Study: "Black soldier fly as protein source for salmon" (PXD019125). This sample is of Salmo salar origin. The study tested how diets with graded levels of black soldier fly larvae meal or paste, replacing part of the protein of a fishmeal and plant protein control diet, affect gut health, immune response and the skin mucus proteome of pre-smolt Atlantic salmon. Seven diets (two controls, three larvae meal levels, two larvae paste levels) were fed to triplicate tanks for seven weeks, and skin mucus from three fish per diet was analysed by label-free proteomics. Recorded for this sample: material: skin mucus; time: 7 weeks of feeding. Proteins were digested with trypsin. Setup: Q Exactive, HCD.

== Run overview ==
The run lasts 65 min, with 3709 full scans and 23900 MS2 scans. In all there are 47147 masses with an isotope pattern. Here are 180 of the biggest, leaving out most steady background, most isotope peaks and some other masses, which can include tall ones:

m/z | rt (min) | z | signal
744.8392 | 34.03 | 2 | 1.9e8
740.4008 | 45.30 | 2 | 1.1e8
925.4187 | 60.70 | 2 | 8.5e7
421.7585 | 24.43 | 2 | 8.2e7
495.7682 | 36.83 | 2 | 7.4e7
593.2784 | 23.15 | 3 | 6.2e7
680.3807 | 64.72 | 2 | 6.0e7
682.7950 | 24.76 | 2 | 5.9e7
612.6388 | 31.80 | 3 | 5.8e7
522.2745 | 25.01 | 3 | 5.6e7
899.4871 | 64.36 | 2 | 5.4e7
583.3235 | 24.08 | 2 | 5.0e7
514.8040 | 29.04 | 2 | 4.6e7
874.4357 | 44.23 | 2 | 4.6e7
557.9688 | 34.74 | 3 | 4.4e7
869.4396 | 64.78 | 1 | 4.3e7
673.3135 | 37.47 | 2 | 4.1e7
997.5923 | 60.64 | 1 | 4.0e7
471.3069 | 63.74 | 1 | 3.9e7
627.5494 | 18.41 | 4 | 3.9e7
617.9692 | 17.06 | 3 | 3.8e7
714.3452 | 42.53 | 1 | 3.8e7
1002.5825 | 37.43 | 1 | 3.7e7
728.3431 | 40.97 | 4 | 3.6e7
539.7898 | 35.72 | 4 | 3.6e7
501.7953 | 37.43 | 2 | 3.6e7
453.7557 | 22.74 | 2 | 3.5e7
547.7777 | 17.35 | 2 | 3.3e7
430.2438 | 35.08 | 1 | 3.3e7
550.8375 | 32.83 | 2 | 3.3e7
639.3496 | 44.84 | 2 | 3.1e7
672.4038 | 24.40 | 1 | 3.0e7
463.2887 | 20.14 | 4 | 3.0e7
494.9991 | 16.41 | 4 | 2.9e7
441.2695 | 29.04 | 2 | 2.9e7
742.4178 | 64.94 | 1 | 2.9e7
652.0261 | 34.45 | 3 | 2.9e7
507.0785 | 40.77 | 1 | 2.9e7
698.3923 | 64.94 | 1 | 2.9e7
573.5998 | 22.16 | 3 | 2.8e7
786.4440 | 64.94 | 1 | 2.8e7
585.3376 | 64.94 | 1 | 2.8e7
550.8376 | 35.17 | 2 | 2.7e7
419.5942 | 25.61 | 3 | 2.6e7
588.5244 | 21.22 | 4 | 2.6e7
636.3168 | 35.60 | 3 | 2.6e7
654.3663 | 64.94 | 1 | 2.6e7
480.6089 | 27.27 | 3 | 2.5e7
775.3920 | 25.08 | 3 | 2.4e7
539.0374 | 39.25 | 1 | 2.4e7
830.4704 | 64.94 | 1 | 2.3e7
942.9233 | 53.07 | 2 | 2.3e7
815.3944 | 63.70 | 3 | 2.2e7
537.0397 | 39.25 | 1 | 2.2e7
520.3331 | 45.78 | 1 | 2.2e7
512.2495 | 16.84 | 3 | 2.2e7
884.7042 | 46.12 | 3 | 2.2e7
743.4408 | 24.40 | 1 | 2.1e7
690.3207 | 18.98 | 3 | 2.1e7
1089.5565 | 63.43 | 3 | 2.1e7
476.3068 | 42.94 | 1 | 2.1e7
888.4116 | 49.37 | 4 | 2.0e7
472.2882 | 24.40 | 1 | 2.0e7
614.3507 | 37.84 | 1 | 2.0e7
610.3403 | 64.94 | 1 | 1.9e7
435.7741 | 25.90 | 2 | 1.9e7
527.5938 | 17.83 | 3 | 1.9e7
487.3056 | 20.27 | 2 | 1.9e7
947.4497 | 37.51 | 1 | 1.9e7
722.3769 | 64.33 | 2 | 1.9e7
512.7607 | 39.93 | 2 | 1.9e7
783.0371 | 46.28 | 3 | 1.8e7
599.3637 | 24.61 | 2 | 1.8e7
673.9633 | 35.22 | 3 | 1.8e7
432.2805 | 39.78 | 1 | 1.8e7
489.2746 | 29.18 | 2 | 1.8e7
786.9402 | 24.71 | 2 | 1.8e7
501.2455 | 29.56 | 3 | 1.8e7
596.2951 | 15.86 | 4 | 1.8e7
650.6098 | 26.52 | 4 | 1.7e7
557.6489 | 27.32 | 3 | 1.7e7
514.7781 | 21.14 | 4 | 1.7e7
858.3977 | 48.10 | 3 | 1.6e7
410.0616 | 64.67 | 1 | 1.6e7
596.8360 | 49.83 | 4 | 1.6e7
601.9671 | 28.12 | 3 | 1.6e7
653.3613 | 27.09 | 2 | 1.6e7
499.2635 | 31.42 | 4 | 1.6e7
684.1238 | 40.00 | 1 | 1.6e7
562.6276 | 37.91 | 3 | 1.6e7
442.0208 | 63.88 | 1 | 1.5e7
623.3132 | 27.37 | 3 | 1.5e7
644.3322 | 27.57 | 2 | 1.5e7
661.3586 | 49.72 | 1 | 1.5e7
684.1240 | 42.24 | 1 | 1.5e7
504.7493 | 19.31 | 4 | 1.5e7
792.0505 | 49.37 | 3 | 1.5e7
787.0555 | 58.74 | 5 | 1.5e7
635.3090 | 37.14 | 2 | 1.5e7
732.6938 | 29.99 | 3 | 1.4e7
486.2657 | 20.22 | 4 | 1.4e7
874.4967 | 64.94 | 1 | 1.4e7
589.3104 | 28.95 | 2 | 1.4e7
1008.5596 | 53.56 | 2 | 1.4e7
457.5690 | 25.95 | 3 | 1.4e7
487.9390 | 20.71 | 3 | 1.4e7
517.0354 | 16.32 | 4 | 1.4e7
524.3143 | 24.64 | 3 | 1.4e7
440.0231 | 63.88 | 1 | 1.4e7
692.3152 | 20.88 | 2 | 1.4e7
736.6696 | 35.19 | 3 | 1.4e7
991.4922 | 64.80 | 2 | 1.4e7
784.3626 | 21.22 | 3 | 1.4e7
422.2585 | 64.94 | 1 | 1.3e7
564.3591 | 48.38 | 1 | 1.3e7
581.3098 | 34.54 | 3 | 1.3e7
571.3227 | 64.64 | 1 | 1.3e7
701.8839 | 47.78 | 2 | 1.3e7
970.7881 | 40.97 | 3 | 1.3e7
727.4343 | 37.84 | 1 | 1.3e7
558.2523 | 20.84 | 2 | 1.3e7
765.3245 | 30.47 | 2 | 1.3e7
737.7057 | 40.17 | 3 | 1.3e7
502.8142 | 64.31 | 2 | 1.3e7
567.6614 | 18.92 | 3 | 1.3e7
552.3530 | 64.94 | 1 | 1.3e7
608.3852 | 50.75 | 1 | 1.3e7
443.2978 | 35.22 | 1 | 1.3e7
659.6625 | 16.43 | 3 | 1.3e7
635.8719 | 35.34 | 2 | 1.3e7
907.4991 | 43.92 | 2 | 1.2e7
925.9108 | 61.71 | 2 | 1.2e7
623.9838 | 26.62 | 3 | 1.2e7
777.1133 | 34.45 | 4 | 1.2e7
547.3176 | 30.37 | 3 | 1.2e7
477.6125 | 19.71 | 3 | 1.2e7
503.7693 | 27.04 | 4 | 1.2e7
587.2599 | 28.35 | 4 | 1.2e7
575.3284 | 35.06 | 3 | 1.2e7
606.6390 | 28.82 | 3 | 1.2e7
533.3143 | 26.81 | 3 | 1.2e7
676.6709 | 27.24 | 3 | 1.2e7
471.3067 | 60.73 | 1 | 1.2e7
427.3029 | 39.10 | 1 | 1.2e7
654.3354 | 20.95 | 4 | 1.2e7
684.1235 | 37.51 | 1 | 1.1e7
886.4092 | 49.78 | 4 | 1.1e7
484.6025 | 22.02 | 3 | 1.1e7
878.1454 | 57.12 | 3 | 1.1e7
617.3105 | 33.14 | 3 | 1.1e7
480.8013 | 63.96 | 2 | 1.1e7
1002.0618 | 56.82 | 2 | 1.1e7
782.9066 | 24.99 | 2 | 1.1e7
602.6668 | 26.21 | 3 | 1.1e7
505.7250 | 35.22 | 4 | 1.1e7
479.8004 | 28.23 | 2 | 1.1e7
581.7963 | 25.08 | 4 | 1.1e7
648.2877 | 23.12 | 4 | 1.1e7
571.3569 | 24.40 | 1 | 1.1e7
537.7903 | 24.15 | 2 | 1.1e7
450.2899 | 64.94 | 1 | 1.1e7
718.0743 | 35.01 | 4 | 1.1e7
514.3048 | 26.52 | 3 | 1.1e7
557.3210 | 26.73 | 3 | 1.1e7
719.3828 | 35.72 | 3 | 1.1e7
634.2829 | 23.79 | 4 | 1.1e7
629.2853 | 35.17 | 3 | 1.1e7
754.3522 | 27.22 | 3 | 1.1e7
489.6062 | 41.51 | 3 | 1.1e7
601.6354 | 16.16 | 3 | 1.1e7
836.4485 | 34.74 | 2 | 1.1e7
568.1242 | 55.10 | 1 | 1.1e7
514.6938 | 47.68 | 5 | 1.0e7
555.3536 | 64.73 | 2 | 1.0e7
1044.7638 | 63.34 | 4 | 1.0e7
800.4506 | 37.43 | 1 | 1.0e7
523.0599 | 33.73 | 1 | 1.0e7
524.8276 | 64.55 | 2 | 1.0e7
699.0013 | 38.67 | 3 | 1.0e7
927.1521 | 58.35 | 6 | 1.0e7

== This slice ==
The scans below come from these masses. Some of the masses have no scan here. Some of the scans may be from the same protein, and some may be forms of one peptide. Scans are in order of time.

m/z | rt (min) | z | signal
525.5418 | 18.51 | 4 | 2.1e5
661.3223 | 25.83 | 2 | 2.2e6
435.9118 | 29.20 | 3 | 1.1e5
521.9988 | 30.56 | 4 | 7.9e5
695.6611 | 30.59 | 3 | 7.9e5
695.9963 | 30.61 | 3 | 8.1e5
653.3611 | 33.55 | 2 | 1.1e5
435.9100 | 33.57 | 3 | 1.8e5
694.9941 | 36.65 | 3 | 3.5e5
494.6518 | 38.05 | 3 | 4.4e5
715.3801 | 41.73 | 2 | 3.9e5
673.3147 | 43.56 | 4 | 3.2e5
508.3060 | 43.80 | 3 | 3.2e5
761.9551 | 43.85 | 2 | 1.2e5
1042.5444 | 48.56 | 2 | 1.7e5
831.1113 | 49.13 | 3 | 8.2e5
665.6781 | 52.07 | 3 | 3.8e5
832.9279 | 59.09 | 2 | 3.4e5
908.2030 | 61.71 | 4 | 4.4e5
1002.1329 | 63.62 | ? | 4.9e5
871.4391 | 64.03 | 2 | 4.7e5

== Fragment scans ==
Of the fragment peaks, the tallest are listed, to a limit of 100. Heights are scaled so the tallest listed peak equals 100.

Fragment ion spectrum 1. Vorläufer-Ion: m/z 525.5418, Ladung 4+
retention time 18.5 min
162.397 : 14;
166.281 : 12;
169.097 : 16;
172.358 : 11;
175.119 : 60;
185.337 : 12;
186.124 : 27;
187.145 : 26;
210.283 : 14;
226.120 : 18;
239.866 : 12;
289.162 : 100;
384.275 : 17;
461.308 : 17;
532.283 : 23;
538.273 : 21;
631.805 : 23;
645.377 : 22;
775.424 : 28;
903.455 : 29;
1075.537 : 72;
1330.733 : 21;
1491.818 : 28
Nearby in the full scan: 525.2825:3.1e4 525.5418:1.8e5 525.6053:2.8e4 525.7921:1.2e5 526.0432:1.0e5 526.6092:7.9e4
Fragment assignments:
ion	m/z
y1	175.119
y2	289.162
y4	532.283
y7	903.455
y9	1075.537
y9²⁺	538.273
b2	186.124
b2-NH3	169.097
int PAG	226.120
Likeliest peptide: GKPAGKGTITITAEEIKDNR 0.90

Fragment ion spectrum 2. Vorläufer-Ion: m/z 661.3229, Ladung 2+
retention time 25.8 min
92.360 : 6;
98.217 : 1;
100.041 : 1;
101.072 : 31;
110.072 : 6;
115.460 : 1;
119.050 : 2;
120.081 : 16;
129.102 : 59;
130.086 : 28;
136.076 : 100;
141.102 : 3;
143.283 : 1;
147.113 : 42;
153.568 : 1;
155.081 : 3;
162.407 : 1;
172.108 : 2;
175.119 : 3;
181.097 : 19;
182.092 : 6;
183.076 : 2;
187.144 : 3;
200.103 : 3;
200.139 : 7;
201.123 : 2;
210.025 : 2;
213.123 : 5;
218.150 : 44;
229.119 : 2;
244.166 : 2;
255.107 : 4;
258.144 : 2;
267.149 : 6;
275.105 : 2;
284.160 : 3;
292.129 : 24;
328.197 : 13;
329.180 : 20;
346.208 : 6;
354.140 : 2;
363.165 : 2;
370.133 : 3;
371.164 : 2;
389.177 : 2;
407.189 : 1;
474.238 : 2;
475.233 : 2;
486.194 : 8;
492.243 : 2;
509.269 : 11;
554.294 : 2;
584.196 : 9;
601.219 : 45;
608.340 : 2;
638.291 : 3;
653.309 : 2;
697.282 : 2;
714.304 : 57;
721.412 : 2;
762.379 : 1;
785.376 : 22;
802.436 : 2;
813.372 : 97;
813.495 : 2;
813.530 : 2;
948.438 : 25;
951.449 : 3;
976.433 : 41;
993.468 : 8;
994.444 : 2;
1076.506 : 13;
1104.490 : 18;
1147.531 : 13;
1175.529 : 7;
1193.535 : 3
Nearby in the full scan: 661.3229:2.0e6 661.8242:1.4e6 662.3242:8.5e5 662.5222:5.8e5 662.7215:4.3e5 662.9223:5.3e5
Fragment assignments:
ion	m/z
y1	147.113
y2	218.150
y3	346.208
y4	509.269
y5	608.340
y9²⁺	554.294
b1	100.041
b3	371.164
b4	486.194
b5	601.219
b6	714.304
b7	813.372
b7²⁺	407.189
b8	976.433
b9	1104.490
b10	1175.529
y1-H2O	129.102
y1-NH3	130.086
y2-H2O	200.139
y2-NH3	201.123
y3-H2O	328.197
y3-NH3	329.180
y4-NH3	492.243
b3-NH3	354.140
b5-NH3	584.196
b6-NH3	697.282
a7	785.376
a8	948.438
a9	1076.506
a10	1147.531
int QA-CO	172.108
int QA	200.103
int DL	229.119
int YQ	292.129
int YQA	363.165
imm(Q)	101.072
imm(Y)	136.076
Likeliest peptide: (ac)-GDRDDLVYQAK 0.99

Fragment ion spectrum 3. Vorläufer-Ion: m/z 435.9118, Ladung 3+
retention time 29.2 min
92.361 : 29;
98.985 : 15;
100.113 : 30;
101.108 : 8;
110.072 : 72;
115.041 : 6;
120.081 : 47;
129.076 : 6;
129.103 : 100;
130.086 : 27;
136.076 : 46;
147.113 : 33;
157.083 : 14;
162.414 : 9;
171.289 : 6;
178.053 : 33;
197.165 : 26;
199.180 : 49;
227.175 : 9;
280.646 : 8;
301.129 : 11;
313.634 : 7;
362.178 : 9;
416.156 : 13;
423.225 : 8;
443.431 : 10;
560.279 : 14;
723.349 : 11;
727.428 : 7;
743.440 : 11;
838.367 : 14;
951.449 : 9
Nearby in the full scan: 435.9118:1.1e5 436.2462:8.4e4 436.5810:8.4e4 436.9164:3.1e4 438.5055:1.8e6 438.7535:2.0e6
Fragment assignments:
ion	m/z
y1	147.113
y3	423.225
y4	560.279
y4²⁺	280.646
y5	723.349
y5²⁺	362.178
y6	838.367
y7	951.449
y1-H2O	129.103
y1-NH3	130.086
a1	101.108
int LL-CO	199.180
int LL	227.175
int YH	301.129
int DYH	416.156
imm(H)	110.072
imm(F)	120.081
imm(Y)	136.076
Likeliest peptide: KLLLDYHFEK 0.99

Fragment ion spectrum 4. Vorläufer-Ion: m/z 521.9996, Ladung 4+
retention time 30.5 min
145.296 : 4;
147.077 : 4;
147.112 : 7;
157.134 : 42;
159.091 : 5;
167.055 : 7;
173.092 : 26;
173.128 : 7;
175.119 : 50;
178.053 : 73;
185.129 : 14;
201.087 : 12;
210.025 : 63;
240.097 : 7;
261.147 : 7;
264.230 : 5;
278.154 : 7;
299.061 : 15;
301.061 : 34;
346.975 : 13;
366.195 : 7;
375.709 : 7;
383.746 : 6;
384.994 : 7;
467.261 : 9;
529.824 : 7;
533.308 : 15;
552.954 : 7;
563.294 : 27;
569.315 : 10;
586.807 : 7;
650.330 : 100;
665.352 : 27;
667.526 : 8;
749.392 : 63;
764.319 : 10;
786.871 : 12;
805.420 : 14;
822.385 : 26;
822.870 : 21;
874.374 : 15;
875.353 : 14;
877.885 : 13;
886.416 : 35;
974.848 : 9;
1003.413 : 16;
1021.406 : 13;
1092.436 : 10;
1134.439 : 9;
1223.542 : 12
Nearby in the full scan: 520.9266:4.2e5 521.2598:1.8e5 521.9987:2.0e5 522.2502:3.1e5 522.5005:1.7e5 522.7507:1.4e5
Fragment assignments:
ion	m/z
y1	175.119
y4²⁺	261.147
y5	650.330
y6	749.392
y12²⁺	786.871
y13²⁺	822.385
y14²⁺	886.416
b2	185.129
y6-H2O²⁺	366.195
y14-NH3²⁺	877.885
a2	157.134
Likeliest peptide: LAEQAERYDEMVESMKR 0.99

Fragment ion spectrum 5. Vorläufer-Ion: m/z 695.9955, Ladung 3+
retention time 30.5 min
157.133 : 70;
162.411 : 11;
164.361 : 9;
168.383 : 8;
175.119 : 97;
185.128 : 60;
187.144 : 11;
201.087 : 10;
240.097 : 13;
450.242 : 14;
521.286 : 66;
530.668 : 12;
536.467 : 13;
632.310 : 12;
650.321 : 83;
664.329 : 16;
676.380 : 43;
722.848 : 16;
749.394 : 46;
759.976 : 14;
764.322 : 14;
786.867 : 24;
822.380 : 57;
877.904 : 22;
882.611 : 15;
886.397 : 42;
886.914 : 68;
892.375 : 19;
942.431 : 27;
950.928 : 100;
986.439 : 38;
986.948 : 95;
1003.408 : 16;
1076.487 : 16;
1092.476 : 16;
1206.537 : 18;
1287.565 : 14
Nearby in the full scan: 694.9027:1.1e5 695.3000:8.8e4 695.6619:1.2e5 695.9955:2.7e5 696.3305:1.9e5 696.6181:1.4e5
Fragment assignments:
ion	m/z
y1	175.119
y4	521.286
y5	650.321
y6	749.394
y10	1287.565
y12²⁺	786.867
y13²⁺	822.380
y14²⁺	886.397
y15²⁺	950.928
y16²⁺	986.439
b2	185.128
b9	1076.487
y5-H2O	632.310
y14-NH3²⁺	877.904
y15-NH3²⁺	942.431
a2	157.133
int AE	201.087
y16²⁺ M+1	986.948
Likeliest peptide: LAEQAERYDEMVESMKR isolated at M+1 0.99

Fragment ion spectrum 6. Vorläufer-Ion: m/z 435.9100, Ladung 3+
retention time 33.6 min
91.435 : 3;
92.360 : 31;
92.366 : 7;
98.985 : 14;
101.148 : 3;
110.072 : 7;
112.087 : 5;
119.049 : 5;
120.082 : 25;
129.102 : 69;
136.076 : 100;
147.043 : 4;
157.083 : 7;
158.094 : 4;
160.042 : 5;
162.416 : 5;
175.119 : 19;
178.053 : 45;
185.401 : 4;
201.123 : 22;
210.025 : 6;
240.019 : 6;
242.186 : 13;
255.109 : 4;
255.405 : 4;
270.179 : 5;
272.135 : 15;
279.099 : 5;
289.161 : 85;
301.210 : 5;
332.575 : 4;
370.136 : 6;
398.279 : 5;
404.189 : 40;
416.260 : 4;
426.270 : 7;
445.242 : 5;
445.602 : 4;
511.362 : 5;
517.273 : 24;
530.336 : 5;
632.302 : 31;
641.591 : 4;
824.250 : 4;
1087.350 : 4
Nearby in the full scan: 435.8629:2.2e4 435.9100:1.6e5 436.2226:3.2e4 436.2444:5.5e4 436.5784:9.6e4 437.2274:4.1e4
Fragment assignments:
ion	m/z
y1	175.119
y2	289.161
y3	404.189
y4	517.273
y5	632.302
b2	242.186
b5	511.362
y1-NH3	158.094
y2-NH3	272.135
int LGV	270.179
int YD	279.099
int KLGV	398.279
imm(R-NH3)	112.087
imm(Y)	136.076
Likeliest peptide: LKLGVYDIDNR 0.99

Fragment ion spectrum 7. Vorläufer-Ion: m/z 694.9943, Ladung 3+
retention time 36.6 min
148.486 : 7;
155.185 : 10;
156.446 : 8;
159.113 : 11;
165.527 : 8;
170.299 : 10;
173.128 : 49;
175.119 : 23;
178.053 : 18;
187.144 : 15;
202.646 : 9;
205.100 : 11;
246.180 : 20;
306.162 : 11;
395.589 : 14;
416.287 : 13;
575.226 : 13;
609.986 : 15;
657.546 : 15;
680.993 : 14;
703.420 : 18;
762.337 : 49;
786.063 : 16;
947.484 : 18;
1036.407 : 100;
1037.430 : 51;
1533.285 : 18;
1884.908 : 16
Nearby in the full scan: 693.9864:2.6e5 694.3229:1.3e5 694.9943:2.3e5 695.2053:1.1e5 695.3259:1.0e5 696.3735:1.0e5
Fragment assignments:
ion	m/z
y2	246.180
y3²⁺	173.128
y4	416.287
y7	703.420
y9	947.484
b9	1036.407
Likeliest peptide: SIC(cam)REMSGDVEDGMVAVVK isolated at M+1 0.90

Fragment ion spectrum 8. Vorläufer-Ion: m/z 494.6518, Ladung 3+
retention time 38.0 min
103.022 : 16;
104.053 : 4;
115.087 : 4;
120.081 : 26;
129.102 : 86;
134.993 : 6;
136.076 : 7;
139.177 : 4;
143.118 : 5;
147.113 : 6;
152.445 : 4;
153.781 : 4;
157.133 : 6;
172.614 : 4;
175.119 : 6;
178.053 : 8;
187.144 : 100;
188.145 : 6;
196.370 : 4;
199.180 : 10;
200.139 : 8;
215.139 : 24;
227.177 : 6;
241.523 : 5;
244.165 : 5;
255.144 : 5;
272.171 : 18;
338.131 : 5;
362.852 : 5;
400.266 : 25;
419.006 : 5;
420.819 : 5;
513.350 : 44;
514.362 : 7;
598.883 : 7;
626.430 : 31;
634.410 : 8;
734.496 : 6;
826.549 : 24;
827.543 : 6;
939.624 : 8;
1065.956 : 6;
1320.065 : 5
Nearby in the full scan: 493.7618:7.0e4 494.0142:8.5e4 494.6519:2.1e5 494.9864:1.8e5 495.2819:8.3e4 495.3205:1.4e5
Fragment assignments:
ion	m/z
y1	175.119
y2	272.171
y3	400.266
y4	513.350
y5	626.430
y7	826.549
y8	939.624
y10²⁺	598.883
y11²⁺	634.410
b2	215.139
y2-NH3	255.144
a2	187.144
int LL-CO	199.180
int AK	200.139
int LL	227.177
a2 M+1	188.145
Likeliest peptide: TIAKEISLLLKPR 0.99

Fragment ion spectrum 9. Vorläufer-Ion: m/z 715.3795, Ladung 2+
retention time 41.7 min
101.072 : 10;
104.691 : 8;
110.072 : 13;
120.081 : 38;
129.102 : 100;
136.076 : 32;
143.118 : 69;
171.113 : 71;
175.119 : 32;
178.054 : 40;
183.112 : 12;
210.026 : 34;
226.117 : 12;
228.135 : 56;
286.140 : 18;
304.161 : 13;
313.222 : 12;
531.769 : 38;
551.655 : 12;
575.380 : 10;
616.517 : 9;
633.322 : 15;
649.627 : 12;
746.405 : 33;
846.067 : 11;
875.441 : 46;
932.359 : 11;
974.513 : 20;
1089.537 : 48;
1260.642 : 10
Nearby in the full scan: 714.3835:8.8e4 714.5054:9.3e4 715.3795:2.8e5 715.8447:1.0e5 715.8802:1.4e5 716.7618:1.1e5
Fragment assignments:
ion	m/z
y1	175.119
y2	304.161
y5	633.322
y6	746.405
y7	875.441
y8	974.513
y9	1089.537
b2	171.113
b3	228.135
a2	143.118
int GLD	286.140
Likeliest peptide: VAGLDVELTVEER 0.99

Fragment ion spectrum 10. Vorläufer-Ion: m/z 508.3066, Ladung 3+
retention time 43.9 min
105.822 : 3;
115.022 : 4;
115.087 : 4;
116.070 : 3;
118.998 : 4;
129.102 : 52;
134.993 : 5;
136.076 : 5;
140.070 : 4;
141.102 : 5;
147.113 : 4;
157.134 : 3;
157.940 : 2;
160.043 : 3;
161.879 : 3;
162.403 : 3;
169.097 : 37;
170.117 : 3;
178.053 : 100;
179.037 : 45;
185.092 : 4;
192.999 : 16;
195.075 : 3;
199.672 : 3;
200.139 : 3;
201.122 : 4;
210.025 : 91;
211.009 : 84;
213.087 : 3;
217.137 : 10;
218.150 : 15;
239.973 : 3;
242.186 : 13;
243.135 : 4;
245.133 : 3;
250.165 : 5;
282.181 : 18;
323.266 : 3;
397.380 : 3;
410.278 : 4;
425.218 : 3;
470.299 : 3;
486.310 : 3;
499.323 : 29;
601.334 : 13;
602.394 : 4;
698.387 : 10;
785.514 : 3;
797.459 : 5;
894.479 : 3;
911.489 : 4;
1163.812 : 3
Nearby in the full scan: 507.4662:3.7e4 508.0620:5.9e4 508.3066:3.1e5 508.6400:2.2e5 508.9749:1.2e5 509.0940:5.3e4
Fragment assignments:
ion	m/z
y2	218.150
y5	499.323
y5²⁺	250.165
b2	245.133
b4	486.310
b5	601.334
b6	698.387
b7	797.459
b8	911.489
y2-H2O	200.139
y2-NH3	201.122
b8-NH3	894.479
a2	217.137
Likeliest peptide: MLKLDPVNIPALKA 0.99

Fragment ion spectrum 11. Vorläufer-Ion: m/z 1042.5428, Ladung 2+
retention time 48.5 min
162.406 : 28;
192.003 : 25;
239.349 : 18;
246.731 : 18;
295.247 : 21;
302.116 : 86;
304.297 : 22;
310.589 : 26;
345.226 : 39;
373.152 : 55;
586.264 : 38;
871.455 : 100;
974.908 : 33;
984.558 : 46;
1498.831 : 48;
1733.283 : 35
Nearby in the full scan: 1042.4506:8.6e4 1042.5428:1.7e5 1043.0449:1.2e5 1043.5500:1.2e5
Fragment assignments:
ion	m/z
y3	345.226
y8	871.455
y9	984.558
y14	1498.831
b2	302.116
b3	373.152
b5	586.264
Likeliest peptide: (ac)-MQANVTSNVILPDAKDLGR 0.90

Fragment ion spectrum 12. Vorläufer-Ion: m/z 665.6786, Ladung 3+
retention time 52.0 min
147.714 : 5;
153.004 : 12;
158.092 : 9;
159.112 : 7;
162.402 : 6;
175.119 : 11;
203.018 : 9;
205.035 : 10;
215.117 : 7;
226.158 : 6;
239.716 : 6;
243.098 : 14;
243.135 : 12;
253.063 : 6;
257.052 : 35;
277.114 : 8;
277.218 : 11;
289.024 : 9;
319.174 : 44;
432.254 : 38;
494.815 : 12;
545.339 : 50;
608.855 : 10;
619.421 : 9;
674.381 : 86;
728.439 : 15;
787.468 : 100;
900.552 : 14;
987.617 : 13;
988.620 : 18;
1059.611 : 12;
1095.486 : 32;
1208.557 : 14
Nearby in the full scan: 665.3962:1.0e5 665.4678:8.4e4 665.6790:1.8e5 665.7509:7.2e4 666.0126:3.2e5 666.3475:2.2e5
Fragment assignments:
ion	m/z
y1	175.119
y3	319.174
y4	432.254
y5	545.339
y6	674.381
y7	787.468
y8	900.552
b11	1095.486
b12	1208.557
y1-NH3	158.092
int IE	243.135
Likeliest peptide: AM(ox)KGFGTDEAAIIEILGSR 0.45; alternatively AMKGFGTDESAIIELLGSR 0.40

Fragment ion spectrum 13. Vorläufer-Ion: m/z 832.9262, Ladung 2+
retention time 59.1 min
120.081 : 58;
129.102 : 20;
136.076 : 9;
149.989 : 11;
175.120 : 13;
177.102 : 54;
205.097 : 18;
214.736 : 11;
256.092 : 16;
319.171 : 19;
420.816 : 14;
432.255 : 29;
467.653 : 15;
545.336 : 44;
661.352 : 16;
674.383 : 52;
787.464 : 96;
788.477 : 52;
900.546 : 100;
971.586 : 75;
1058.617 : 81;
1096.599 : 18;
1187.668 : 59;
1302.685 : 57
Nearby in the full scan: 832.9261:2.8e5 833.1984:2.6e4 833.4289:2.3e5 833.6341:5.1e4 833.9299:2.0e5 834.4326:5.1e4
Fragment assignments:
ion	m/z
y1	175.120
y3	319.171
y4	432.255
y5	545.336
y6	674.383
y7	787.464
y8	900.546
y9	971.586
y10	1058.617
y11	1187.668
y12	1302.685
b2	205.097
a2	177.102
imm(F)	120.081
Likeliest peptide: GFGTDESAIIELLGSR 0.99

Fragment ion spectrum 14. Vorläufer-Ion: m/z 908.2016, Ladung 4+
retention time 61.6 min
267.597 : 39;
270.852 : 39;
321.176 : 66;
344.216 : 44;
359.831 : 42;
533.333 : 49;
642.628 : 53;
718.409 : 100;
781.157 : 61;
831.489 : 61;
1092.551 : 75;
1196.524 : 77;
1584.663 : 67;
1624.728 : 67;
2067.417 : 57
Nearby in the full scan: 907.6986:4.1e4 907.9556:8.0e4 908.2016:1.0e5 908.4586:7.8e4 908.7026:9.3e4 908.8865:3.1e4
Fragment assignments:
ion	m/z
y3	321.176
y5	533.333
y7	718.409
y8	831.489
y10	1092.551
Likeliest peptide: LGVYDIDNRSVDLKDDDFLGGVEC(cam)TLGQIVSSK isolated at M+2 0.55

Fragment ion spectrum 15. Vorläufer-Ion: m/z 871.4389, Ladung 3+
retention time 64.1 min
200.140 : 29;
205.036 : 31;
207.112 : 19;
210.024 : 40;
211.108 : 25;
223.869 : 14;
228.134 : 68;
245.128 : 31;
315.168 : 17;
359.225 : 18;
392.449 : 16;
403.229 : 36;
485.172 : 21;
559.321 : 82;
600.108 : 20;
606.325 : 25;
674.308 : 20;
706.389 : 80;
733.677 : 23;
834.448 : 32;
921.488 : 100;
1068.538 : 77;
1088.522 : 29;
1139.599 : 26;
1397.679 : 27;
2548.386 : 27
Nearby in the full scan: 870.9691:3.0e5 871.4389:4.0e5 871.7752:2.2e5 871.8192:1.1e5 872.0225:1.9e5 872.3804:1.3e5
Fragment assignments:
ion	m/z
y3	403.229
y5	559.321
y6	706.389
y7	834.448
y8	921.488
y9	1068.538
y10	1139.599
y12	1397.679
b2	228.134
b3	315.168
b2-NH3	211.108
a2	200.140
int PF	245.128
Likeliest peptide: NLSPFVSNELLEEAFSQFGVVER isolated at M+1 0.90

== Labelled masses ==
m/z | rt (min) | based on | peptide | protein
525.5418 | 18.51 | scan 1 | GKPAGKGTITITAEEIKDNR | cpne1
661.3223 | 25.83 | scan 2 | (ac)-GDRDDLVYQAK | 14-3-3 protein epsilon (A0A1S3NQH2)
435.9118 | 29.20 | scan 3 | KLLLDYHFEK | cpne1
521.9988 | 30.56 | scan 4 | LAEQAERYDEMVESMKR | 14-3-3 protein epsilon (A0A1S3NQH2)
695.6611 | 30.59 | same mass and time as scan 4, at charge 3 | LAEQAERYDEMVESMKR | 14-3-3 protein epsilon (A0A1S3NQH2)
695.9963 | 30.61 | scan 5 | LAEQAERYDEMVESMKR isolated at M+1 | 14-3-3 protein epsilon (A0A1S3NQH2)
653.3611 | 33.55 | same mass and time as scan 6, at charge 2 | LKLGVYDIDNR | cpne1
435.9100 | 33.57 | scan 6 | LKLGVYDIDNR | cpne1
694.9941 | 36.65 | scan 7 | SIC(cam)REMSGDVEDGMVAVVK isolated at M+1 | Annexin (A0ABM3F892)
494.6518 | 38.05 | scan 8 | TIAKEISLLLKPR | SPRE
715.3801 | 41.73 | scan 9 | VAGLDVELTVEER | 14-3-3 protein epsilon (A0A1S3NQH2)
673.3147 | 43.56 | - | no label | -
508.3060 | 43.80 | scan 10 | MLKLDPVNIPALKA | cpne1
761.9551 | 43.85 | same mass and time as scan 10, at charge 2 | MLKLDPVNIPALKA | cpne1
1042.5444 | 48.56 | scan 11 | (ac)-MQANVTSNVILPDAKDLGR | SPRE
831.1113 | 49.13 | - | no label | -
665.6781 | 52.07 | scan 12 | AM(ox)KGFGTDEAAIIEILGSR (only a guess) | Annexin (A0ABM3E4Q3), if the peptide is right
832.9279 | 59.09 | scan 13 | GFGTDESAIIELLGSR | Annexin (A0ABM3F892)
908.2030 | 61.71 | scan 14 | LGVYDIDNRSVDLKDDDFLGGVEC(cam)TLGQIVSSK isolated at M+2 (uncertain) | cpne1, if the peptide is right
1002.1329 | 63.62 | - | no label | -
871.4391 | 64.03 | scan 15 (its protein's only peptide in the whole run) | NLSPFVSNELLEEAFSQFGVVER isolated at M+1 | Splicing factor, proline- and glutamine-rich isoform X1 (A0A1S3M2F7) (rests on one peptide)

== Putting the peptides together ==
- Scans 1, 3, 6 and 10: 4 peptides of Copine-3 (cpne1, A0A1S3L8E0). These scans cover residues 62-71, 75-85, 120-139 and 521-534 of its 534 residues. Scan 14 may belong here too.
- Scans 2, 4, 5 and 9: 3 peptides of 14-3-3 protein epsilon (LOC106580784, A0A1S3NQH2). These scans cover residues 2-42 of its 257 residues.
- Scans 7 and 13: 2 peptides of Annexin (LOC106611643, A0ABM3F892). These scans cover residues 207-222 and 401-419 of its 497 residues.
- Scans 8 and 11: 2 peptides of Sepiapterin reductase (SPRE, B5X3E6). These scans cover residues 1-19 and 34-46 of its 275 residues.